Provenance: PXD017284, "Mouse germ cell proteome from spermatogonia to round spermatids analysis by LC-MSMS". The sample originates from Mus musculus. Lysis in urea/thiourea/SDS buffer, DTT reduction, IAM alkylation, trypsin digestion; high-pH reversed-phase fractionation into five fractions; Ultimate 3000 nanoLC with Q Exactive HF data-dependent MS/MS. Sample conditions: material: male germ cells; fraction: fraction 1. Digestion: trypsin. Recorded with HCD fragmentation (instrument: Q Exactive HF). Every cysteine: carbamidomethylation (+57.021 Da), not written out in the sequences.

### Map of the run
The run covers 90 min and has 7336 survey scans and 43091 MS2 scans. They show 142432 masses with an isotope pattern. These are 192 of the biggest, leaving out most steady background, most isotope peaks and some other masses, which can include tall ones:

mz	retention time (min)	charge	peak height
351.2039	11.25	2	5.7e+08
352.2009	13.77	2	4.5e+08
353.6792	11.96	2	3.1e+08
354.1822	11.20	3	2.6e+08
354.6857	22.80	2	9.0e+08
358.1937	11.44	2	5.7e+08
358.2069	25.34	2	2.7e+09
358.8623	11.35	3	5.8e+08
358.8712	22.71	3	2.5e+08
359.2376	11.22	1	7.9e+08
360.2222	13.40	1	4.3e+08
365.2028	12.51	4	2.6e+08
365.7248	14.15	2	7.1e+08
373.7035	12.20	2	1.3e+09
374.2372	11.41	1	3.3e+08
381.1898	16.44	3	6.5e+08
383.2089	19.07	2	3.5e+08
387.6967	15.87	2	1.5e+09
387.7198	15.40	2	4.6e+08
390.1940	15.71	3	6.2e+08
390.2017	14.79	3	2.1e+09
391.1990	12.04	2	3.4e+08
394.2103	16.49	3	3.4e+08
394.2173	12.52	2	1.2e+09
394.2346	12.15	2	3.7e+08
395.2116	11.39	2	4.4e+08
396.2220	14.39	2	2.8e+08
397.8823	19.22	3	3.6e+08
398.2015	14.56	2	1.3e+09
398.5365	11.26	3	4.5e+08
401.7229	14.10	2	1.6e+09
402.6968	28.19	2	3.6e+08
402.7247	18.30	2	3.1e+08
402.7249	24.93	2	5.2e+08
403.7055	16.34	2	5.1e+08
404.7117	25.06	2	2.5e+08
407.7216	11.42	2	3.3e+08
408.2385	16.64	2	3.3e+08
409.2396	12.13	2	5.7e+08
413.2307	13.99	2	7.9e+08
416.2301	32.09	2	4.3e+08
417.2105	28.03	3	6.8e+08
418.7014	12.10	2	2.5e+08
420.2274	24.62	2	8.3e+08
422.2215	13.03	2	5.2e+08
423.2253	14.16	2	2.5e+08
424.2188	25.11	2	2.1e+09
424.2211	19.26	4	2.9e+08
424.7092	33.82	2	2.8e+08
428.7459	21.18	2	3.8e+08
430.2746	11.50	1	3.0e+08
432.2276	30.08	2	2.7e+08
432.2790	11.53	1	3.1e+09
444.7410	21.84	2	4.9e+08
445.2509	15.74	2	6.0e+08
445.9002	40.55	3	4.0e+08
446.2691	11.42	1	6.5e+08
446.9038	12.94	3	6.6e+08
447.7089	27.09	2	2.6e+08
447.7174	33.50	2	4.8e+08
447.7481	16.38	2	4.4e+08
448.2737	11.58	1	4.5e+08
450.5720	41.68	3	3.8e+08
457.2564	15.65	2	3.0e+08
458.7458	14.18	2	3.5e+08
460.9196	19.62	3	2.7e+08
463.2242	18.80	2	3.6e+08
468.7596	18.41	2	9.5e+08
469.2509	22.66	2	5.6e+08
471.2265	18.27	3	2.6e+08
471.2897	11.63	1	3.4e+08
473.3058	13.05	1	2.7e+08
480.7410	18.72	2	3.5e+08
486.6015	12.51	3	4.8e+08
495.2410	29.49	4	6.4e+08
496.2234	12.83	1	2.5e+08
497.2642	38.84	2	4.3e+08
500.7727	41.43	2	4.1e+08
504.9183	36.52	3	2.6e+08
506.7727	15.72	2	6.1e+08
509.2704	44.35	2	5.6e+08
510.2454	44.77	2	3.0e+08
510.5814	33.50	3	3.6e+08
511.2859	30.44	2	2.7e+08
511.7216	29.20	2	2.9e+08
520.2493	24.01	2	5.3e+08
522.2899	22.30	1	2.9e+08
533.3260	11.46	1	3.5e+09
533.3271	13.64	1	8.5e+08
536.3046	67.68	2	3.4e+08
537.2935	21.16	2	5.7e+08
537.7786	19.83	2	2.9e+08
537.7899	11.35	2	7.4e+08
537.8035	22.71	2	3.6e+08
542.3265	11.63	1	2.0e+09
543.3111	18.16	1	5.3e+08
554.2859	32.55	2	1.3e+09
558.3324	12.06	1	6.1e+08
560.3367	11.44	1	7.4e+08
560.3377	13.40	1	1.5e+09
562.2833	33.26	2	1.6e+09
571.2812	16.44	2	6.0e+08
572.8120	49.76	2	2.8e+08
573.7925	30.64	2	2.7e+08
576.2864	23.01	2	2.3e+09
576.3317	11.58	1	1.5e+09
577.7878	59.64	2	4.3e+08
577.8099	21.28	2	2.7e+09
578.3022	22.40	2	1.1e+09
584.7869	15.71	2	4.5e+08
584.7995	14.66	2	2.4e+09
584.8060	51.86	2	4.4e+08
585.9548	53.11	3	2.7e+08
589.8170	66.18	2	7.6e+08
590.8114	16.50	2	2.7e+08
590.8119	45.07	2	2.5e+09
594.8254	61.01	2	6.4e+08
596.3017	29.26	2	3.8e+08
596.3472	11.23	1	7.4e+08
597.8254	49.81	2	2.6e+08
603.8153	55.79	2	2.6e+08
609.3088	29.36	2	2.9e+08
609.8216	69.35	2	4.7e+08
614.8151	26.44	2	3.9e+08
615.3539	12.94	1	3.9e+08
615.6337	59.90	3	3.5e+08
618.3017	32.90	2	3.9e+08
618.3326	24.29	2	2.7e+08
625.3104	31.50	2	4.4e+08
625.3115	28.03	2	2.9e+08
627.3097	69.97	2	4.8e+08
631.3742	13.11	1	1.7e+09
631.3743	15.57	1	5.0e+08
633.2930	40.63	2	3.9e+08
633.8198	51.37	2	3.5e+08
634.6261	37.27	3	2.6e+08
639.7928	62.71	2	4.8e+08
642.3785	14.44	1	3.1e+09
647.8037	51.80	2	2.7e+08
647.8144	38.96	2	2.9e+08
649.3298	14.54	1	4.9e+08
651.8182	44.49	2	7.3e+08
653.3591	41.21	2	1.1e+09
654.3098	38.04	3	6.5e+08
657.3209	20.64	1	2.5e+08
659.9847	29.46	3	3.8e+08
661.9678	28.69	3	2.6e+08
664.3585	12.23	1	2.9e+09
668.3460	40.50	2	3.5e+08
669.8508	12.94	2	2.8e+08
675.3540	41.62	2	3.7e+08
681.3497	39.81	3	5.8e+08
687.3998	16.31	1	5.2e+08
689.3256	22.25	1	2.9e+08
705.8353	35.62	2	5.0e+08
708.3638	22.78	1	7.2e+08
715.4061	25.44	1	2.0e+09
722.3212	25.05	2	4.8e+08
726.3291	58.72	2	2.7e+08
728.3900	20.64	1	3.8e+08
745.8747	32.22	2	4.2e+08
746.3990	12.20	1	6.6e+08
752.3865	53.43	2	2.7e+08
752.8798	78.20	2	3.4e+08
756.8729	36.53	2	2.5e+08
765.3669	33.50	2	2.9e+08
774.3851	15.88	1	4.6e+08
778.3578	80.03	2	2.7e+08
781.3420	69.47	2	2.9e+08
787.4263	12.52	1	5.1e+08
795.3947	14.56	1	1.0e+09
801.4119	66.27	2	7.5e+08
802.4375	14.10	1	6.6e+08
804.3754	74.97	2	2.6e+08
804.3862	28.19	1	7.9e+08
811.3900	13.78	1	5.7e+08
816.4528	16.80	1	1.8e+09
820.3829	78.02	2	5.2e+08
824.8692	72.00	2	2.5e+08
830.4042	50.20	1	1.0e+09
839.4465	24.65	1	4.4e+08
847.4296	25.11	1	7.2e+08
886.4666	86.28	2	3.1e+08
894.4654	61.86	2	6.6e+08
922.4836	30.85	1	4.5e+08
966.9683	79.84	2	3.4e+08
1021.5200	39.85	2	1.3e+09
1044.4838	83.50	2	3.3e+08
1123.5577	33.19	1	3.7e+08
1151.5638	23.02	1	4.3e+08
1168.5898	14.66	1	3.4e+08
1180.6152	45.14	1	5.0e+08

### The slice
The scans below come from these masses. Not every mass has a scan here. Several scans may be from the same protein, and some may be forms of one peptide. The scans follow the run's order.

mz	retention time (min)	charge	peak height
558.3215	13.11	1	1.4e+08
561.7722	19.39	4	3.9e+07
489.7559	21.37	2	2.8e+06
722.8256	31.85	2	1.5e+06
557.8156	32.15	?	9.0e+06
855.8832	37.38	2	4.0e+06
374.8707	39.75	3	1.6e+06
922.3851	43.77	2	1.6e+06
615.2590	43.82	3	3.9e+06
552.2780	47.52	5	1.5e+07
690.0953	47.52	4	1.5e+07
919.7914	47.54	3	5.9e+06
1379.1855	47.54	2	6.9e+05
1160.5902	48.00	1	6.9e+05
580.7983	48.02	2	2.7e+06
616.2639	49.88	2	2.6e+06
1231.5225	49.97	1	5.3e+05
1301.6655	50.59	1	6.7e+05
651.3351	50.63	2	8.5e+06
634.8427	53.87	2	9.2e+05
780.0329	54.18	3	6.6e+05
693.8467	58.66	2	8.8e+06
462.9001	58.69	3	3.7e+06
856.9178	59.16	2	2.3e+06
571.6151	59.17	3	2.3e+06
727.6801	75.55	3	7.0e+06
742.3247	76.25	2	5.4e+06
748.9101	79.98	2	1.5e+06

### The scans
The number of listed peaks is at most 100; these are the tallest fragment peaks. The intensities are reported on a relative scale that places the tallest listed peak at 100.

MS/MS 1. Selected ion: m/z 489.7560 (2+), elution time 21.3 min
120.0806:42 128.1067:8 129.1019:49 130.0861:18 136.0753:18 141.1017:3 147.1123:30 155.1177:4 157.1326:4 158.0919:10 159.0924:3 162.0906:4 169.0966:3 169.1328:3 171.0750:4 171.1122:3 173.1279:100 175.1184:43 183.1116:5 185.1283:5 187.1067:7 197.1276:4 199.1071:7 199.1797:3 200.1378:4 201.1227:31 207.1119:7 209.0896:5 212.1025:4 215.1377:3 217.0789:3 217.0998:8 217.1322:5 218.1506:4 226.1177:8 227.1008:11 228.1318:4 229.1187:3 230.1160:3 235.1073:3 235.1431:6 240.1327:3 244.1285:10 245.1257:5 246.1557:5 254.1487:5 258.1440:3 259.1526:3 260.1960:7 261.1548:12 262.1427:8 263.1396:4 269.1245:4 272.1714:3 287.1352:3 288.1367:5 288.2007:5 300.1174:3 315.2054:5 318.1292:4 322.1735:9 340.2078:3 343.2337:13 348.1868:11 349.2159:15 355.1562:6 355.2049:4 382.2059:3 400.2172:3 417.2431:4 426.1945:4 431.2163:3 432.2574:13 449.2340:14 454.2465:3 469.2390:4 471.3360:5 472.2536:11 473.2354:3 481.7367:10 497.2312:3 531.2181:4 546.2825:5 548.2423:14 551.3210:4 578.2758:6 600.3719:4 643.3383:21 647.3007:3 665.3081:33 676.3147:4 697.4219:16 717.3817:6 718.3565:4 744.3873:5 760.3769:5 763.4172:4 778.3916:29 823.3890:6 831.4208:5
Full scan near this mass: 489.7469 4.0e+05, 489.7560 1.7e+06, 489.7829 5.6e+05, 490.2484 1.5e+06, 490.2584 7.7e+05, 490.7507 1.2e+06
Likeliest peptide: SIISETSNK [0.99]
Protein: Coiled-coil domain-containing protein 90B, mitochondrial (Ccdc90b, Q8C3X2)
Marked peaks: 129.1019: y1-H2O, 130.0861: y1-NH3, 147.1123: y1, 173.1279: a2, 183.1116: b2-H2O, 201.1227: b2, 244.1285: y2-NH3, 261.1548: y2, 300.1174: int SET-H2O, 318.1292: int SET, 348.1868: y3, 449.2340: y4, 578.2758: y5, 647.3007: y6-H2O, 665.3081: y6, 718.3565: b7, 760.3769: y7-H2O, 778.3916: y7

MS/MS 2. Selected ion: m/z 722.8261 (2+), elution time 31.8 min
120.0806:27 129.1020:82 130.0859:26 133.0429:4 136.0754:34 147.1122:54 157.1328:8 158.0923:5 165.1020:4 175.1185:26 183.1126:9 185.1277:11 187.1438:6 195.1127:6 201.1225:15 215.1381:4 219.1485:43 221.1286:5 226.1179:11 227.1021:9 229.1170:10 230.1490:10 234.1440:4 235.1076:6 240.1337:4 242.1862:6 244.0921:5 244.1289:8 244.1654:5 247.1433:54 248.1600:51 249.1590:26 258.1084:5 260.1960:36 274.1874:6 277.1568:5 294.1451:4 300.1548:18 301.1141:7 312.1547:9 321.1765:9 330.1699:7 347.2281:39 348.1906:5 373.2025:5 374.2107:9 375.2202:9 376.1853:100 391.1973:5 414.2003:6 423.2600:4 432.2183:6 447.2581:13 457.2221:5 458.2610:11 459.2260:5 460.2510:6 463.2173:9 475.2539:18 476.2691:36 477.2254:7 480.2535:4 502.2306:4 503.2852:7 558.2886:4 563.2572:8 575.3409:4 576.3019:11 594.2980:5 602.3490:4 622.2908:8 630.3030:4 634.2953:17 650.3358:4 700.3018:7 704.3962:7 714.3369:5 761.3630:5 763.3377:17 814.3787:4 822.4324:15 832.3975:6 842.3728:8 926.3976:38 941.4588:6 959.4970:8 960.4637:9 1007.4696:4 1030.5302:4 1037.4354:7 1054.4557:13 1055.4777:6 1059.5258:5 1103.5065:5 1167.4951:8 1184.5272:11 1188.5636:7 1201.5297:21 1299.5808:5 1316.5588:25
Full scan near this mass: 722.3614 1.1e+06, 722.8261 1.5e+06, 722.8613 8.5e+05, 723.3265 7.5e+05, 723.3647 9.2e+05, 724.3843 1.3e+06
Likeliest peptide: KDFQYEAMQER [0.99]
Protein: Tuftelin-interacting protein 11 (Tfip11, Q9ERA6)
Marked peaks: 120.0806: F immonium, 136.0754: Y immonium, 158.0923: y1-NH3, 175.1185: y1, 226.1179: b2-H2O, 227.1021: b2-NH3, 244.1289: b2, 391.1973: b3, 432.2183: y3, 502.2306: b4-NH3, 563.2572: y4, 634.2953: y5, 763.3377: y6, 926.3976: y7, 1037.4354: y8-NH3, 1054.4557: y8, 1201.5297: y9, 1316.5588: y10

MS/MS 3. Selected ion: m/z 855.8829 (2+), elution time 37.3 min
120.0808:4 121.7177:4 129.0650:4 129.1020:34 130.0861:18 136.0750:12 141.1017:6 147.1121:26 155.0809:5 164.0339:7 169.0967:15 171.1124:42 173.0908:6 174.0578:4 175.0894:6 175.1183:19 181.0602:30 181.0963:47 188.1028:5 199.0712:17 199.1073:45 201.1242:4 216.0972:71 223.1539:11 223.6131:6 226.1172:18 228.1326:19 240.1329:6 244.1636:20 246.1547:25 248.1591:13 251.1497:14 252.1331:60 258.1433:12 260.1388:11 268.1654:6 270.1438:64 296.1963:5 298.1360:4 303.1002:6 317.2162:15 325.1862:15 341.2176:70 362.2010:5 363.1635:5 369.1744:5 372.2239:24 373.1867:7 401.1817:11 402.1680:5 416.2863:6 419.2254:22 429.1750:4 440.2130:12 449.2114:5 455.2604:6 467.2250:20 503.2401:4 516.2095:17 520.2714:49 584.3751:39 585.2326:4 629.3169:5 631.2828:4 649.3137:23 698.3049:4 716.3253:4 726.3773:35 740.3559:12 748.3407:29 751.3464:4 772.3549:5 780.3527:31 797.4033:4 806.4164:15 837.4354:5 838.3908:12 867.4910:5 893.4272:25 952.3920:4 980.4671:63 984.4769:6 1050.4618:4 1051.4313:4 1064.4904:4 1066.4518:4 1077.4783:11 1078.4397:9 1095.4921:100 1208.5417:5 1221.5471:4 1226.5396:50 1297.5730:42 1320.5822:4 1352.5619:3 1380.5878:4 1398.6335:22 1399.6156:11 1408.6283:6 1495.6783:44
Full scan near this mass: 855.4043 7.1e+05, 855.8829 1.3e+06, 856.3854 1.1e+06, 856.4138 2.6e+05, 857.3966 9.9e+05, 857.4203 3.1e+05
Likeliest peptide: SQPTAMN[Deamidated]SIMETGNTK [0.99]
Protein: Pleiotropic regulator 1 (Plrg1, Q922V4)
Marked peaks: 129.1020: y1-H2O, 130.0861: y1-NH3, 147.1121: y1, 155.0809: int TA-H2O, 171.1124: int PT-CO, 173.0908: int TA, 181.0963: int PT-H2O, 188.1028: a2, 199.0712: b2-NH3, 199.1073: int PT, 201.1242: int SI, 216.0972: b2, 226.1172: int QP, 248.1591: y2, 252.1331: int PTA-H2O, 270.1438: int PTA, 362.2010: y3, 401.1817: int PTAM, 419.2254: y4, 467.2250: b5-H2O, 503.2401: y5-NH3, 516.2095: int PTAMN[Deamidated], 520.2714: y5, 649.3137: y6, 748.3407: y14 2+, 780.3527: y7, 893.4272: y8, 980.4671: y9, 1077.4783: y10-H2O, 1095.4921: y10, 1208.5417: y11-H2O, 1226.5396: y11, 1297.5730: y12, 1398.6335: y13, 1495.6783: y14

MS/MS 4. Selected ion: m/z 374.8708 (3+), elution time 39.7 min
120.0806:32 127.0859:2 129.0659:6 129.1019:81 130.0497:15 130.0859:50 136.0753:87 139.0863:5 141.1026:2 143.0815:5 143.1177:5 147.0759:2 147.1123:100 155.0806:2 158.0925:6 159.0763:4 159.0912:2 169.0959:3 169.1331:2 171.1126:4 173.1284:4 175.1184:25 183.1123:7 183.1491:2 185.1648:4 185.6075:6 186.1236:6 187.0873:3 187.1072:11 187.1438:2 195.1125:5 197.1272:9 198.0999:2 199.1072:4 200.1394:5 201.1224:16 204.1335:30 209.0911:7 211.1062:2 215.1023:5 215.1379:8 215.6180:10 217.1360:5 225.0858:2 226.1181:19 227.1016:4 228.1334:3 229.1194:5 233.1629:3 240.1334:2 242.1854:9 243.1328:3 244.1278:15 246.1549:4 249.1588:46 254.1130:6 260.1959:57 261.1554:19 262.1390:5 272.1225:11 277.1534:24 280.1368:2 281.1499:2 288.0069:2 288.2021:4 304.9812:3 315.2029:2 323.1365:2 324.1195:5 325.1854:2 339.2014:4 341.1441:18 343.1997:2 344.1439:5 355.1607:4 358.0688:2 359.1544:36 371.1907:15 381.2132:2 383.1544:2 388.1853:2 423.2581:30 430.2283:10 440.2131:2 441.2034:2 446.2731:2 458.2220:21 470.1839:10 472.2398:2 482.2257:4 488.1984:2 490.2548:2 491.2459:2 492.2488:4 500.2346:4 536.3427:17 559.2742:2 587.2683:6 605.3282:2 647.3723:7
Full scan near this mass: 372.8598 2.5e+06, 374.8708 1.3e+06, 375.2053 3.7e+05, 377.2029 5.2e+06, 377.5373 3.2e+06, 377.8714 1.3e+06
Likeliest peptide: DKDVELYLK [0.99]
Protein: TBC1 domain family member 13 (Tbc1d13, Q8R3D1)
Marked peaks: 129.1019: y1-H2O, 130.0859: y1-NH3, 136.0753: Y immonium, 147.1123: y1, 187.1072: int DV-CO, 201.1224: int VE-CO, 211.1062: int VE-H2O, 215.1023: int DV, 215.1379: int EL-CO, 226.1181: b2-H2O, 227.1016: b2-NH3, 229.1194: int VE, 242.1854: y2-H2O, 243.1328: int EL, 244.1278: b2, 249.1588: int LY-CO, 260.1959: y2, 277.1534: int LY, 341.1441: b3-H2O, 344.1439: int DVE, 359.1544: b3, 423.2581: y3, 430.2283: a4, 440.2131: b4-H2O, 458.2220: b4, 472.2398: int KDVE, 536.3427: y4, 559.2742: a5, 587.2683: b5, 647.3723: y5-H2O

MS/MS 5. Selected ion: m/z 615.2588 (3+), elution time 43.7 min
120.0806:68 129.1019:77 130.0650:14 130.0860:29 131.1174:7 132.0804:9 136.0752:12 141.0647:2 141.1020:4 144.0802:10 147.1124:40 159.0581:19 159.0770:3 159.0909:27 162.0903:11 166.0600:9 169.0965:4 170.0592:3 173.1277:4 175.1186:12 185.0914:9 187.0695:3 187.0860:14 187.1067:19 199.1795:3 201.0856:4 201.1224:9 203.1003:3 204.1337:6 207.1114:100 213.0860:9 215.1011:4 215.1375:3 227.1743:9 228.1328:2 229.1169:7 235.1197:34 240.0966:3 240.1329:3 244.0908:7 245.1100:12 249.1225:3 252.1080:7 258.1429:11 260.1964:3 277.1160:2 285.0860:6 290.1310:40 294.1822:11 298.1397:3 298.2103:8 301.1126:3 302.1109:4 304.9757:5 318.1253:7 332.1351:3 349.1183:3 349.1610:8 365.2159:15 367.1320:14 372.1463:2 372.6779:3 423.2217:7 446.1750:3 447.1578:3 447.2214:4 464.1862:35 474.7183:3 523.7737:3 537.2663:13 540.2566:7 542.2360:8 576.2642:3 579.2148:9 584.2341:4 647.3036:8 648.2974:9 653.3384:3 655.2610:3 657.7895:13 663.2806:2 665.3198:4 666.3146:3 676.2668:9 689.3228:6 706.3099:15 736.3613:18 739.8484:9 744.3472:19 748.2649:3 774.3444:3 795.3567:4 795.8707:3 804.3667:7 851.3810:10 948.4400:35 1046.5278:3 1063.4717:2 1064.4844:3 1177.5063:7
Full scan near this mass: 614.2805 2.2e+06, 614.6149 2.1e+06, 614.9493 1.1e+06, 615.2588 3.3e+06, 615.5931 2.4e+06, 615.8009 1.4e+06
Likeliest peptide: MWDPHNDPN[Deamidated]AQGDAFK [0.99]
Protein: U1 small nuclear ribonucleoprotein 70 kDa (Snrnp70, Q62376)
Marked peaks: 120.0806: F immonium, 129.1019: y1-H2O, 130.0860: y1-NH3, 147.1124: y1, 159.0909: W immonium, 244.0908: int GDA, 290.1310: a2, 294.1822: y2, 301.1126: int QGD, 318.1253: b2, 349.1610: int PHN, 365.2159: y3, 367.1320: int HND, 464.1862: int DPHN, 474.7183: y9 2+, 537.2663: y5, 647.3036: y6-H2O, 648.2974: y6-NH3, 657.7895: y12 2+, 665.3198: y6, 676.2668: int PHNDPN[Deamidated], 706.3099: y13 2+, 736.3613: y7, 851.3810: y8, 948.4400: y9, 1063.4717: y10, 1064.4844: y10 isotope, 1177.5063: y11

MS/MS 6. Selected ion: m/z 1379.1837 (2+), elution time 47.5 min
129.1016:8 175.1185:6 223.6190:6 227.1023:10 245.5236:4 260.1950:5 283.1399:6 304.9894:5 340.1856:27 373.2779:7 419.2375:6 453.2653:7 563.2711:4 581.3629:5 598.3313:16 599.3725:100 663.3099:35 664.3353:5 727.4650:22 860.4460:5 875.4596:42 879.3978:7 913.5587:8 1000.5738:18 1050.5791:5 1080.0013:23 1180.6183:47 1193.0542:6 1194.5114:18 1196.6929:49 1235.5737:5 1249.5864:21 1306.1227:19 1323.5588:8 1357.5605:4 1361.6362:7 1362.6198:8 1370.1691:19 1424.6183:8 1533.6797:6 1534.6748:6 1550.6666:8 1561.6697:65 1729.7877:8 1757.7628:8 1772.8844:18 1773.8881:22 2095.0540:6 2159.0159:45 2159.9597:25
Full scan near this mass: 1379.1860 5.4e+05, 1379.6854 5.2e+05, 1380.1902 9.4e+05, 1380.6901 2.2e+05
Likeliest peptide: VYREDETATEETHPVSWKPEIIK [0.99]
Protein: Pleiotropic regulator 1 (Plrg1, Q922V4)
Marked peaks: 129.1016: y1-H2O, 227.1023: int PE, 260.1950: y2, 340.1856: int PEI, 373.2779: y3, 419.2375: b3, 453.2653: int PEII, 581.3629: y5-H2O, 598.3313: int PVSWK, 599.3725: y5, 663.3099: b5, 727.4650: y6, 879.3978: b15 2+, 1000.5738: y8, 1080.0013: b18 2+, 1193.0542: b20 2+, 1194.5114: b10, 1196.6929: y10, 1249.5864: b21 2+, 1306.1227: b22 2+, 1323.5588: b11, 1370.1691: precursor-H2O 2+, 1424.6183: b12, 1533.6797: a13, 1534.6748: a13 isotope, 1561.6697: b13, 2095.0540: y18

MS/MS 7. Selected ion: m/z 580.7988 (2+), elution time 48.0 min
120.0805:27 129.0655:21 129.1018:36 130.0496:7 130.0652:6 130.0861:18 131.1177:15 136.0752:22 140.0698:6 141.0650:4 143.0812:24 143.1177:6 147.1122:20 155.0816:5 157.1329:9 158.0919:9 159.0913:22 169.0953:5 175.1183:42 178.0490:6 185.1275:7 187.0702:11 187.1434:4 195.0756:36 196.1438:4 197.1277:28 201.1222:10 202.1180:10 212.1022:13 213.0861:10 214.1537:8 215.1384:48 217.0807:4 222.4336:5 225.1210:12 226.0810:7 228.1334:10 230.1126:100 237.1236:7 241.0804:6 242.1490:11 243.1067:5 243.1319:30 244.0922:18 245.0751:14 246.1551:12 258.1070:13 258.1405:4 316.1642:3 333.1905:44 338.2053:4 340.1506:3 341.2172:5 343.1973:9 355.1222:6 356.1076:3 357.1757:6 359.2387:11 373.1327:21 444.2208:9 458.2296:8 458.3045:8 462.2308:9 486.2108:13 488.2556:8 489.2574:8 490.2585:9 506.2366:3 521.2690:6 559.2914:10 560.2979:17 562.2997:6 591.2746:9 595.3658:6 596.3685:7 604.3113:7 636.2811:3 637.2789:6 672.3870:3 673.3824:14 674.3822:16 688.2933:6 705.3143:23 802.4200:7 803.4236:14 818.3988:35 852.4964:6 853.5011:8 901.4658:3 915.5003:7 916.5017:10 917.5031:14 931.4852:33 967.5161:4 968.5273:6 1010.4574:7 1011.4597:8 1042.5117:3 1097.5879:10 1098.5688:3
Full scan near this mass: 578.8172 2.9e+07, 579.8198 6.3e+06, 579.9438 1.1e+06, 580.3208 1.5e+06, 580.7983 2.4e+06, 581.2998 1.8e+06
Likeliest peptide: TQILNEEWK [0.99]
Protein: Histone-lysine N-methyltransferase EZH1 (Ezh1, P70351)
Marked peaks: 129.1018: y1-H2O, 130.0861: y1-NH3, 147.1122: y1, 159.0913: W immonium, 202.1180: a2, 212.1022: b2-H2O, 213.0861: b2-NH3, 230.1126: b2, 316.1642: y2-NH3, 333.1905: y2, 341.2172: int ILN, 343.1973: b3, 355.1222: int NEE-H2O, 357.1757: int LNE, 373.1327: int NEE, 444.2208: y3-H2O, 462.2308: y3, 521.2690: y8-H2O 2+, 591.2746: y4, 688.2933: y5-NH3, 705.3143: y5, 818.3988: y6, 931.4852: y7, 1042.5117: y8-NH3

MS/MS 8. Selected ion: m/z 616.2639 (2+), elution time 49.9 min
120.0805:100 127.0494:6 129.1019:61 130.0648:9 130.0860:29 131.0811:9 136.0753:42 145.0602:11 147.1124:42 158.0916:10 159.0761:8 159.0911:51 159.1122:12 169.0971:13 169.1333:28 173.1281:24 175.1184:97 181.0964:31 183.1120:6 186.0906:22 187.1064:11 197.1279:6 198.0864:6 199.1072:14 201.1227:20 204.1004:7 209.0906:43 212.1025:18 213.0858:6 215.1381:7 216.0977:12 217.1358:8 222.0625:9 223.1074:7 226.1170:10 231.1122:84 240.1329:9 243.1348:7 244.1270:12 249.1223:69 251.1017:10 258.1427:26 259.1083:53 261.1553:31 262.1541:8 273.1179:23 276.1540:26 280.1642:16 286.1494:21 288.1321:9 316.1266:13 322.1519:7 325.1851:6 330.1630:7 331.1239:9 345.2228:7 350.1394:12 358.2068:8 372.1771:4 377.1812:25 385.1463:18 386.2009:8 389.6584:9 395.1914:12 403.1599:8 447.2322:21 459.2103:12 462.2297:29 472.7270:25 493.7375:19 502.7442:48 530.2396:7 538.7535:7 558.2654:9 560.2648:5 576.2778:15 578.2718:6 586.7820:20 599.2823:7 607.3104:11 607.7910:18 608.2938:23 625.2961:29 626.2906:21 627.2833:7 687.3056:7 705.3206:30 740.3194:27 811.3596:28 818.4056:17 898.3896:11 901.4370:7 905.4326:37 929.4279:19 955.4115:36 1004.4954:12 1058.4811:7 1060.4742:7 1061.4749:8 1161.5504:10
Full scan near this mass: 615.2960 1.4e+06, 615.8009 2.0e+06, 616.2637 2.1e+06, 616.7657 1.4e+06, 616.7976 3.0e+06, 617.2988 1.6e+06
Likeliest peptide: EFGSADYWEK [0.99]
Protein: eEF1A lysine and N-terminal methyltransferase (Mettl13, Q91YR5)
Marked peaks: 120.0805: F immonium, 129.1019: y1-H2O, 130.0860: y1-NH3, 136.0753: Y immonium, 147.1124: y1, 159.0911: W immonium, 198.0864: int GSA-H2O, 216.0977: int GSA, 249.1223: a2, 258.1427: y2-H2O, 259.1083: b2-H2O, 276.1540: y2, 316.1266: b3-H2O, 331.1239: int GSAD, 403.1599: b4-H2O, 462.2297: y3, 625.2961: y4, 740.3194: y5, 811.3596: y6, 898.3896: y7, 955.4115: y8
Further peaks fit a co-eluting peptide: EPVSLEEWNK, 2+, precursor 615.80. Ions: 261.1553: y2, 447.2322: y3, 576.2778: y4, 705.3206: y5, 818.4056: y6, 905.4326: y7, 1004.4954: y8

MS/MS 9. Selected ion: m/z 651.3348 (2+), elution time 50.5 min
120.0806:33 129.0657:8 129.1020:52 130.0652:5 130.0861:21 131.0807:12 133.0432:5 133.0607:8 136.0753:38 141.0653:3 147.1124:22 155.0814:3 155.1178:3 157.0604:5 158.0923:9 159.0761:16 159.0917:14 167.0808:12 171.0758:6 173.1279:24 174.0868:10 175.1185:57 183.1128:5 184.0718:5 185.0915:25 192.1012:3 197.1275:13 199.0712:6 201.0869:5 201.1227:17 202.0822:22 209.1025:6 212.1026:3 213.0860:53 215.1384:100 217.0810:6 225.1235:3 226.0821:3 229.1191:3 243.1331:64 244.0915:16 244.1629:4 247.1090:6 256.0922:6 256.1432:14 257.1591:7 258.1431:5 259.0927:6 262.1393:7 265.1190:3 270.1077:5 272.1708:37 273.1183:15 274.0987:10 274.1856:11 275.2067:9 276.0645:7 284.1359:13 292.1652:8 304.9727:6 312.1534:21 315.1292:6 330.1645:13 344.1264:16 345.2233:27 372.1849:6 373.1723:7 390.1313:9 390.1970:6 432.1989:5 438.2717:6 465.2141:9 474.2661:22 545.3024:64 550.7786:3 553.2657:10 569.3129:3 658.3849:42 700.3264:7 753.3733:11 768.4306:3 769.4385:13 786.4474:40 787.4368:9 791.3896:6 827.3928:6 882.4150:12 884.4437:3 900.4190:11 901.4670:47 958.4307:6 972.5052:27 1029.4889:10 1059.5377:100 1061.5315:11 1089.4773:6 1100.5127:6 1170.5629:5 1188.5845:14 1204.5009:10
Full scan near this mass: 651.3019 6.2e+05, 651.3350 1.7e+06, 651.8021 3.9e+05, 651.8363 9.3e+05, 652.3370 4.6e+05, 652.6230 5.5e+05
Likeliest peptide: LESADQLAEAVR [0.99]
Protein: eEF1A lysine and N-terminal methyltransferase (Mettl13, Q91YR5)
Marked peaks: 131.0807: int SA-CO, 141.0653: int SA-H2O, 158.0923: y1-NH3, 159.0761: int SA, 175.1185: y1, 199.0712: int ES-H2O, 201.0869: int AE, 215.1384: a2, 217.0810: int ES, 225.1235: b2-H2O, 243.1331: b2, 244.0915: int DQ, 257.1591: y2-NH3, 274.1856: y2, 312.1534: b3-H2O, 315.1292: int ADQ, 330.1645: b3, 345.2233: y3, 474.2661: y4, 545.3024: y5, 658.3849: y6, 768.4306: y7-H2O, 786.4474: y7, 884.4437: y8-NH3, 901.4670: y8, 972.5052: y9, 1059.5377: y10, 1170.5629: y11-H2O, 1188.5845: y11
Further peaks fit a co-eluting peptide: NSAFESLYQDK, 2+, precursor 651.30. Ions: 147.1124: y1, 202.0822: b2, 262.1393: y2, 273.1183: b3, 390.1970: y3, 753.3733: y6, 882.4150: y7, 1029.4889: y8

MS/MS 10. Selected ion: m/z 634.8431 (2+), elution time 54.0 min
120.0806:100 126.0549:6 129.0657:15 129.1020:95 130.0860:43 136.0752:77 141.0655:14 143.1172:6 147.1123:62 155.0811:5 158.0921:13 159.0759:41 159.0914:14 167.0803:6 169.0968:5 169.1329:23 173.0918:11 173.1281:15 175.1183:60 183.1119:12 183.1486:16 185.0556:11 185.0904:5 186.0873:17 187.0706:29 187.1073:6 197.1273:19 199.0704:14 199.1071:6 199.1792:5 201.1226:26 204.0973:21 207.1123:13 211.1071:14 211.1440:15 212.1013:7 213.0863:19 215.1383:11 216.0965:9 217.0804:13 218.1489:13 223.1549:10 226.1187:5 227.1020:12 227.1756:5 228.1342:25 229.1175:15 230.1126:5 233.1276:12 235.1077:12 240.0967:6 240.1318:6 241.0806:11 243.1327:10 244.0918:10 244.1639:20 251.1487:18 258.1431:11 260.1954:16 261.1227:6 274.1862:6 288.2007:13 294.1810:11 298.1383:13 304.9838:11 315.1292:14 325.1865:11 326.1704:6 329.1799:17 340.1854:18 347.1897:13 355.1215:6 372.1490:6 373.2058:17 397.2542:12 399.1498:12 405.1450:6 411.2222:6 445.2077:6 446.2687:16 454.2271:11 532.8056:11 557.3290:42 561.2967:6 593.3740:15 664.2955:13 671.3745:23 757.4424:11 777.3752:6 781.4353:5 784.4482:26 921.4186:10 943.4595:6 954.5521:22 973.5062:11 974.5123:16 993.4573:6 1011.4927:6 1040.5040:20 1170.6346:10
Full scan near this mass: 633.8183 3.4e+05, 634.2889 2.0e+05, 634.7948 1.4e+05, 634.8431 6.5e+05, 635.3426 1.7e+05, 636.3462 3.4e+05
Likeliest peptide: N[Deamidated]AQGIINPIEAK [0.98]
Protein: Tuftelin-interacting protein 11 (Tfip11, Q9ERA6)
Marked peaks: 129.1020: y1-H2O, 130.0860: y1-NH3, 147.1123: y1, 159.0759: a2, 187.0706: b2, 201.1226: y2-NH3, 218.1489: y2, 315.1292: b3, 325.1865: int INP, 329.1799: y3-H2O, 340.1854: int PIE, 347.1897: y3, 355.1215: b4-NH3, 372.1490: b4, 411.2222: int PIEA, 454.2271: int NPIE, 532.8056: y10-H2O 2+, 557.3290: y5, 671.3745: y6, 784.4482: y7, 954.5521: y9

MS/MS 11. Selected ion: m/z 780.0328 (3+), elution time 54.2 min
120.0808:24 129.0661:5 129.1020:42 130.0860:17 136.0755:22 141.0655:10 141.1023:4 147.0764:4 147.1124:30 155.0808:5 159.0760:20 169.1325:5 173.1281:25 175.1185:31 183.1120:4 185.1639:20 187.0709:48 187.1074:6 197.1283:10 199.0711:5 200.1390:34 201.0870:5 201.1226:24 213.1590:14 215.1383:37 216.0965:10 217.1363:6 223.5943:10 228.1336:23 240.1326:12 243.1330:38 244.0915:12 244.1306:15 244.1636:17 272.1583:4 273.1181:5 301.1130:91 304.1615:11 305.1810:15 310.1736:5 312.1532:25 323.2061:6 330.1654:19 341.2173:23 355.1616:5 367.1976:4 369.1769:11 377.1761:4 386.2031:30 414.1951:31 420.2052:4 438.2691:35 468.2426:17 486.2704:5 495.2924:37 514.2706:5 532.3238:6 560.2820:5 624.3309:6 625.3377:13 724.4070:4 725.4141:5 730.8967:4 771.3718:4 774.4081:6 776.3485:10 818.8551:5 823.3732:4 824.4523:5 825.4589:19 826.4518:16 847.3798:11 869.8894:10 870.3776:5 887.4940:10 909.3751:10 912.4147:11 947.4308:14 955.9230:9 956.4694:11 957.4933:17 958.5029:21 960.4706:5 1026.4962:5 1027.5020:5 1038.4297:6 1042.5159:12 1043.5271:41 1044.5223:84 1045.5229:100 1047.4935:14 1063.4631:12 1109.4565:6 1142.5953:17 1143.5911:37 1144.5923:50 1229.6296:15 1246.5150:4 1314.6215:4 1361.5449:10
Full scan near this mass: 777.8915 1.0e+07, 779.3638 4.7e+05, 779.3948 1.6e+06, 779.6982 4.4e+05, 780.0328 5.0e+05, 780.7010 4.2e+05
Likeliest peptide: LESIASVFKDHAEEGSSEDGTK as its M+2 isotope [0.99]
Protein: G patch domain-containing protein 8 (Gpatch8, A2A6A1)
Marked peaks: 120.0808: F immonium, 129.1020: y1-H2O, 130.0860: y1-NH3, 147.1124: y1, 215.1383: a2, 243.1330: b2, 305.1810: y3, 312.1532: b3-H2O, 330.1654: b3, 420.2052: y4, 818.8551: y15 2+, 909.3751: y9, 947.4308: y18 2+, 1109.4565: y11, 1246.5150: y12, 1361.5449: y13

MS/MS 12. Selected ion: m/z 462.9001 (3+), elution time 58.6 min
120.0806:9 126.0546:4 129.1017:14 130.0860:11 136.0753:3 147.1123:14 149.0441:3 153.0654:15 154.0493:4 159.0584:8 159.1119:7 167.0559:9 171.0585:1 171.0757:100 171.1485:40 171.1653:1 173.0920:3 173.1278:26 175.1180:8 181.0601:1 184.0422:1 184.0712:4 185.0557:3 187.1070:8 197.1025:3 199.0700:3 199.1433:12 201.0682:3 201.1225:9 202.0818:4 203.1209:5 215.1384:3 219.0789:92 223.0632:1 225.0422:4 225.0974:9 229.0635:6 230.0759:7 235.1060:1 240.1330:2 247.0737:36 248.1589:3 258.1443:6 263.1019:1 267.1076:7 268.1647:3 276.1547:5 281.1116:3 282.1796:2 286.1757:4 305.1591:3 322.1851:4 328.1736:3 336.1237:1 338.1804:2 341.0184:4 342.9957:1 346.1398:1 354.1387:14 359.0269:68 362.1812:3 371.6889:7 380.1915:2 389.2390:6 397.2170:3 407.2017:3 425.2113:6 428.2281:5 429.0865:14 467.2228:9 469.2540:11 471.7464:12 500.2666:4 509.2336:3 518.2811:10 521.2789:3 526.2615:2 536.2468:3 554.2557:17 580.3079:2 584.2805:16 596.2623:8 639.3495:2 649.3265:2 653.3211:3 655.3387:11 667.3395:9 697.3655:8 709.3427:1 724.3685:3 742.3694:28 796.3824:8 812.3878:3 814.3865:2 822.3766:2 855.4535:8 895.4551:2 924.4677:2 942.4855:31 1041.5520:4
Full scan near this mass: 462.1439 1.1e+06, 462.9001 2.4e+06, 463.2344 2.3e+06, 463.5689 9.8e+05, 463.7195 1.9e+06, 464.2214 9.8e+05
Likeliest peptide: DMVVSLSHELEK [0.99]
Protein: Tuftelin-interacting protein 11 (Tfip11, Q9ERA6)
Marked peaks: 129.1017: y1-H2O, 130.0860: y1-NH3, 147.1123: y1, 219.0789: a2, 229.0635: b2-H2O, 247.0737: b2, 258.1443: y2-H2O, 268.1647: int VVS-H2O, 276.1547: y2, 286.1757: int VVS, 328.1736: y5 2+, 338.1804: int LSH, 346.1398: b3, 354.1387: int SHE, 362.1812: int HEL-H2O, 371.6889: y6 2+, 380.1915: int HEL, 389.2390: y3, 425.2113: int SLSH, 428.2281: y7 2+, 467.2228: int LSHE, 471.7464: y8 2+, 500.2666: y4-H2O, 509.2336: int HELE, 518.2811: y4, 521.2789: y9 2+, 655.3387: y5, 742.3694: y6, 855.4535: y7, 924.4677: y8-H2O, 942.4855: y8, 1041.5520: y9
Further peaks fit a co-eluting peptide: NDIDFFR, 2+, precursor 463.72. Ions: 175.1180: y1, 230.0759: b2, 322.1851: y2, 469.2540: y3, 584.2805: y4, 697.3655: y5, 812.3878: y6

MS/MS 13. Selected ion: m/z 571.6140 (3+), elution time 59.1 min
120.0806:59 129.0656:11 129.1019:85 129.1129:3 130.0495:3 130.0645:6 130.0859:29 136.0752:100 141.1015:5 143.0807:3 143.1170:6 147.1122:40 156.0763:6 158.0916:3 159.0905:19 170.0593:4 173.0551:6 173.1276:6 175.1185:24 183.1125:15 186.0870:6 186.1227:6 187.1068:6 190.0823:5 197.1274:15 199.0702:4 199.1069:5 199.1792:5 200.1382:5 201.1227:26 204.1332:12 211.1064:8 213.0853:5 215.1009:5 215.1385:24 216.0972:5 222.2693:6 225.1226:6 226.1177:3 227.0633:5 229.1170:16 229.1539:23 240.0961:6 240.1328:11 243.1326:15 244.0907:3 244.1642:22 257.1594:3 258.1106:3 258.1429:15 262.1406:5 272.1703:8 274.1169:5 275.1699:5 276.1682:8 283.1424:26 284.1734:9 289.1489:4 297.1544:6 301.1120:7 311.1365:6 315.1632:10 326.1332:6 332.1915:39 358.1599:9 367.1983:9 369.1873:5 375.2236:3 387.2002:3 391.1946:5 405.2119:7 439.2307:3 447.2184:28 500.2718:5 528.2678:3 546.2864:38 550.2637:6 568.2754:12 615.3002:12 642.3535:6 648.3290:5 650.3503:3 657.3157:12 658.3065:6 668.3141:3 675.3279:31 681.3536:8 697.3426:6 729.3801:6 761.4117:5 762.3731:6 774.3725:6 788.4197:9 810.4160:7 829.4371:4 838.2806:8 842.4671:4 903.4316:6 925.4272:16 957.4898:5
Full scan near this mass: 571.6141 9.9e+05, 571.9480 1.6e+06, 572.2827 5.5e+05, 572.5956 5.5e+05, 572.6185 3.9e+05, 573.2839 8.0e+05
Likeliest peptide: YFKELEDLEVDGQK [0.99]
Protein: RNA cytosine C(5)-methyltransferase NSUN2 (Nsun2, Q1HFZ0)
Marked peaks: 120.0806: F immonium, 129.1019: y1-H2O, 130.0859: y1-NH3, 136.0752: Y immonium, 147.1122: y1, 158.0916: int GQ-CO, 173.0551: int DG, 186.0870: int GQ, 187.1068: int VD-CO, 201.1227: int DL-CO, 215.1009: int VD, 215.1385: int EL-CO, 225.1226: int EL-H2O, 229.1170: int DL, 243.1326: int EL, 257.1594: y2-H2O, 258.1429: y2-NH3, 275.1699: y2, 276.1682: int FK, 283.1424: a2, 301.1120: int DGQ, 311.1365: b2, 315.1632: y3-NH3, 332.1915: y3, 358.1599: int LED, 387.2002: int FKE-H2O, 405.2119: int FKE, 439.2307: b3, 447.2184: y4, 500.2718: int KELE, 546.2864: y5, 550.2637: b4-H2O, 568.2754: b4, 657.3157: y6-H2O, 658.3065: y6-NH3, 675.3279: y6, 681.3536: b5, 788.4197: y7, 903.4316: y8, 925.4272: b7

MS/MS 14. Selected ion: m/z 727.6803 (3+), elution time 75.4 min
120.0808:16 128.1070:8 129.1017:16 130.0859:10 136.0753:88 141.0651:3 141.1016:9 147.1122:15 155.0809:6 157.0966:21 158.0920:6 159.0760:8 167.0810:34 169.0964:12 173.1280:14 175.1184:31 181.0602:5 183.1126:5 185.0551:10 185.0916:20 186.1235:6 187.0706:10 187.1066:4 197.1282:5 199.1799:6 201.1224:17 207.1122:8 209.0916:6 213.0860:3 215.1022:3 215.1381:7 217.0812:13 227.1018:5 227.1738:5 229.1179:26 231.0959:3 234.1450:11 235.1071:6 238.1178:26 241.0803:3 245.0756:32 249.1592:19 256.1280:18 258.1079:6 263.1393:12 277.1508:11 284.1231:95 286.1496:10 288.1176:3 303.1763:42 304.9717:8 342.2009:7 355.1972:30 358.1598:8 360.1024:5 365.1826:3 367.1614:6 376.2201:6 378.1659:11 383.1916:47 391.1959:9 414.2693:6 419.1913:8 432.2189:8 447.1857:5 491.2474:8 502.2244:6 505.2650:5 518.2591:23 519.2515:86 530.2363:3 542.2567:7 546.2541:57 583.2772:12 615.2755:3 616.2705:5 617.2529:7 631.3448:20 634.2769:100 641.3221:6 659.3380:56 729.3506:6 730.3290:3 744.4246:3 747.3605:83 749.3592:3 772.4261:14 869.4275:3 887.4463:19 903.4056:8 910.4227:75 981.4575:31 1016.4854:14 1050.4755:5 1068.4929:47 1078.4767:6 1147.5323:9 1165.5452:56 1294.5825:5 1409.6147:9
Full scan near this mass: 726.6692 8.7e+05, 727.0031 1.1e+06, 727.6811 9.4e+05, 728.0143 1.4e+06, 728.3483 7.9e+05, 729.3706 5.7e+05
Likeliest peptide: none found

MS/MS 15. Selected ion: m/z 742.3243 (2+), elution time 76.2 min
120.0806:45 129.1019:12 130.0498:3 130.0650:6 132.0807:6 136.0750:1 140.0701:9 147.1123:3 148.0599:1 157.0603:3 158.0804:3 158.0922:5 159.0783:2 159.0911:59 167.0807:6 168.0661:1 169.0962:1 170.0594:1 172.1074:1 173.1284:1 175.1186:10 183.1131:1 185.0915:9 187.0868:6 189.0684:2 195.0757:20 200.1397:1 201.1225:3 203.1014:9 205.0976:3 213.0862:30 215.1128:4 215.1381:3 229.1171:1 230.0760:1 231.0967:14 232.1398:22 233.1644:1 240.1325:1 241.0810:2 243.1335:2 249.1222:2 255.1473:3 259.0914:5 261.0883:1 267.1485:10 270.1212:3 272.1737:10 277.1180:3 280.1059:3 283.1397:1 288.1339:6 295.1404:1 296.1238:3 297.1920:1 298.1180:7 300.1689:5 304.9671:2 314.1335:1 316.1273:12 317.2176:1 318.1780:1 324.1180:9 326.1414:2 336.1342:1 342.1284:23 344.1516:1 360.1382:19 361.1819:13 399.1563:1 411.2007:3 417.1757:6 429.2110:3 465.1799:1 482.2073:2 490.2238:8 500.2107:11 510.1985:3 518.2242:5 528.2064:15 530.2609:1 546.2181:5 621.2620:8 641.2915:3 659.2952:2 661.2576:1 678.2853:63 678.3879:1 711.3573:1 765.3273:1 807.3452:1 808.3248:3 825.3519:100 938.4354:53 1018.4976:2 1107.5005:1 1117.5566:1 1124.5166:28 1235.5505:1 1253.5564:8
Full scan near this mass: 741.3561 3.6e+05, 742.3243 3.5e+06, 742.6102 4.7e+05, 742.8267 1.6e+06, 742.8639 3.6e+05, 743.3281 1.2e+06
Likeliest peptide: ETEWLFGMEEGR [0.99]
Protein: eEF1A lysine and N-terminal methyltransferase (Mettl13, Q91YR5)
Marked peaks: 120.0806: F immonium, 158.0922: y1-NH3, 159.0911: W immonium, 175.1186: y1, 189.0684: int GM, 203.1014: a2, 205.0976: int FG, 213.0862: b2-H2O, 215.1128: y2-NH3, 231.0967: b2, 232.1398: y2, 241.0810: int EE-H2O, 259.0914: int EE, 261.0883: int ME, 272.1737: int WL-CO, 288.1339: int EW-CO, 298.1180: int EW-H2O, 300.1689: int WL, 316.1273: int EW, 318.1780: int LFG, 336.1342: int FGM, 342.1284: b3-H2O, 344.1516: y3-NH3, 360.1382: b3, 361.1819: y3, 411.2007: int EWL-H2O, 417.1757: int TEW, 429.2110: int EWL, 465.1799: int FGME, 490.2238: y4, 518.2242: a4, 528.2064: b4-H2O, 530.2609: int TEWL, 546.2181: b4, 621.2620: y5, 641.2915: b5-H2O, 659.2952: b5, 661.2576: y6-NH3, 678.2853: y6, 807.3452: y7-H2O, 808.3248: y7-NH3, 825.3519: y7, 938.4354: y8, 1124.5166: y9, 1235.5505: y10-H2O, 1253.5564: y10

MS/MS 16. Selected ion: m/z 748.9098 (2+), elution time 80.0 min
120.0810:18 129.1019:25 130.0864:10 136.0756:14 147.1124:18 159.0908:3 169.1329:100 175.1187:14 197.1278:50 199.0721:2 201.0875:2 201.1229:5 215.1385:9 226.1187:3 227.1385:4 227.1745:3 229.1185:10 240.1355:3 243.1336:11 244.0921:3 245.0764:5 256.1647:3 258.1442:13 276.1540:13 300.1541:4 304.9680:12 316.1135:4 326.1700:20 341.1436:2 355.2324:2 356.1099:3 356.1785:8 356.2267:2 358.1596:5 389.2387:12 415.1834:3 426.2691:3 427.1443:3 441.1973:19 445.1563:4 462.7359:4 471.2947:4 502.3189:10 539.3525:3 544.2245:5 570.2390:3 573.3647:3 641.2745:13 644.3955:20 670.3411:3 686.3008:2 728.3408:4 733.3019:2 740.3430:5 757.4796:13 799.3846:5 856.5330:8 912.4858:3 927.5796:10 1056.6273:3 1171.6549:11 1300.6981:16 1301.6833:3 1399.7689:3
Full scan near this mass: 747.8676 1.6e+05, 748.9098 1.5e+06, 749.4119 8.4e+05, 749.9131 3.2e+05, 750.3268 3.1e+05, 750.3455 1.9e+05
Likeliest peptide: PVEDEAVIAALLEK [0.99]
Protein: RNA cytosine C(5)-methyltransferase NSUN2 (Nsun2, Q1HFZ0)
Marked peaks: 129.1019: y1-H2O, 130.0864: y1-NH3, 147.1124: y1, 169.1329: a2, 197.1278: b2, 201.0875: int EA, 201.1229: int VE-CO, 215.1385: int LE-CO, 227.1745: int LL, 229.1185: int VE, 243.1336: int LE, 245.0764: int ED, 256.1647: int IAA, 258.1442: y2-H2O, 276.1540: y2, 300.1541: int EAV, 316.1135: int DEA, 326.1700: b3, 355.2324: int AVIA, 389.2387: y3, 415.1834: int DEAV, 441.1973: b4, 445.1563: int EDEA, 502.3189: y4, 570.2390: b5, 573.3647: y5, 641.2745: b6, 644.3955: y6, 740.3430: b7, 757.4796: y7, 927.5796: y9, 1056.6273: y10, 1171.6549: y11, 1300.6981: y12, 1399.7689: y13

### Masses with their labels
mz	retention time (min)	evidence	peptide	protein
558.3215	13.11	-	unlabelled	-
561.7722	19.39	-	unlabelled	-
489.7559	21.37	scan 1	SIISETSNK	Ccdc90b
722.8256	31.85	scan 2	KDFQYEAMQER	Tfip11
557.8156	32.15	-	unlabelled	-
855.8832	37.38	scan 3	SQPTAMN[Deamidated]SIMETGNTK	Plrg1
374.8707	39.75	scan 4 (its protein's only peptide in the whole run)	DKDVELYLK	Tbc1d13 (rests on one peptide)
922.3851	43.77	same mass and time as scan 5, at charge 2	MWDPHNDPN[Deamidated]AQGDAFK	Snrnp70
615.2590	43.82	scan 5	MWDPHNDPN[Deamidated]AQGDAFK	Snrnp70
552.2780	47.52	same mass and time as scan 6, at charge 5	VYREDETATEETHPVSWKPEIIK	Plrg1
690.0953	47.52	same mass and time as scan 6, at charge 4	VYREDETATEETHPVSWKPEIIK	Plrg1
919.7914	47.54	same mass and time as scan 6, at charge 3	VYREDETATEETHPVSWKPEIIK	Plrg1
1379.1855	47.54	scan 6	VYREDETATEETHPVSWKPEIIK	Plrg1
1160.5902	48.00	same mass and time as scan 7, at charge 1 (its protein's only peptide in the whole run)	TQILNEEWK	Ezh1 (rests on one peptide)
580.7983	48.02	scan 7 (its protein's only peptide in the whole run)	TQILNEEWK	Ezh1 (rests on one peptide)
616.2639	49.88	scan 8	EFGSADYWEK	Mettl13
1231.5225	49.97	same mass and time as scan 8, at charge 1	EFGSADYWEK	Mettl13
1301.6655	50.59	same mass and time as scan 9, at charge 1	LESADQLAEAVR	Mettl13
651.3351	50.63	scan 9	LESADQLAEAVR	Mettl13
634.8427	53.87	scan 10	N[Deamidated]AQGIINPIEAK	Tfip11
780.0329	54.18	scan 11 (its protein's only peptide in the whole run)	LESIASVFKDHAEEGSSEDGTK as its M+2 isotope	Gpatch8 (rests on one peptide)
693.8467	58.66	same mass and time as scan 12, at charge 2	DMVVSLSHELEK	Tfip11
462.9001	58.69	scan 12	DMVVSLSHELEK	Tfip11
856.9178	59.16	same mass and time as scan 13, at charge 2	YFKELEDLEVDGQK	Nsun2
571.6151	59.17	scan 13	YFKELEDLEVDGQK	Nsun2
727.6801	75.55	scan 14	unlabelled	-
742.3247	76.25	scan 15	ETEWLFGMEEGR	Mettl13
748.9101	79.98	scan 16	PVEDEAVIAALLEK	Nsun2

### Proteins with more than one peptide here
- Scans 2, 10 and 12: 3 peptides of Tuftelin-interacting protein 11 (Tfip11, Q9ERA6). These scans cover residues 172-183, 348-359 and 742-752 of its 838 residues.
- Scans 3 and 6: 2 peptides of Pleiotropic regulator 1 (Plrg1, Q922V4). These scans cover residues 157-172 and 487-509 of its 513 residues.
- Scans 8, 9 and 15: 3 peptides of eEF1A lysine and N-terminal methyltransferase (Mettl13, Q91YR5). These scans cover residues 10-19, 236-247 and 310-321 of its 698 residues.
- Scans 13 and 16: 2 peptides of RNA cytosine C(5)-methyltransferase NSUN2 (Nsun2, Q1HFZ0). These scans cover residues 98-111 and 325-338 of its 757 residues.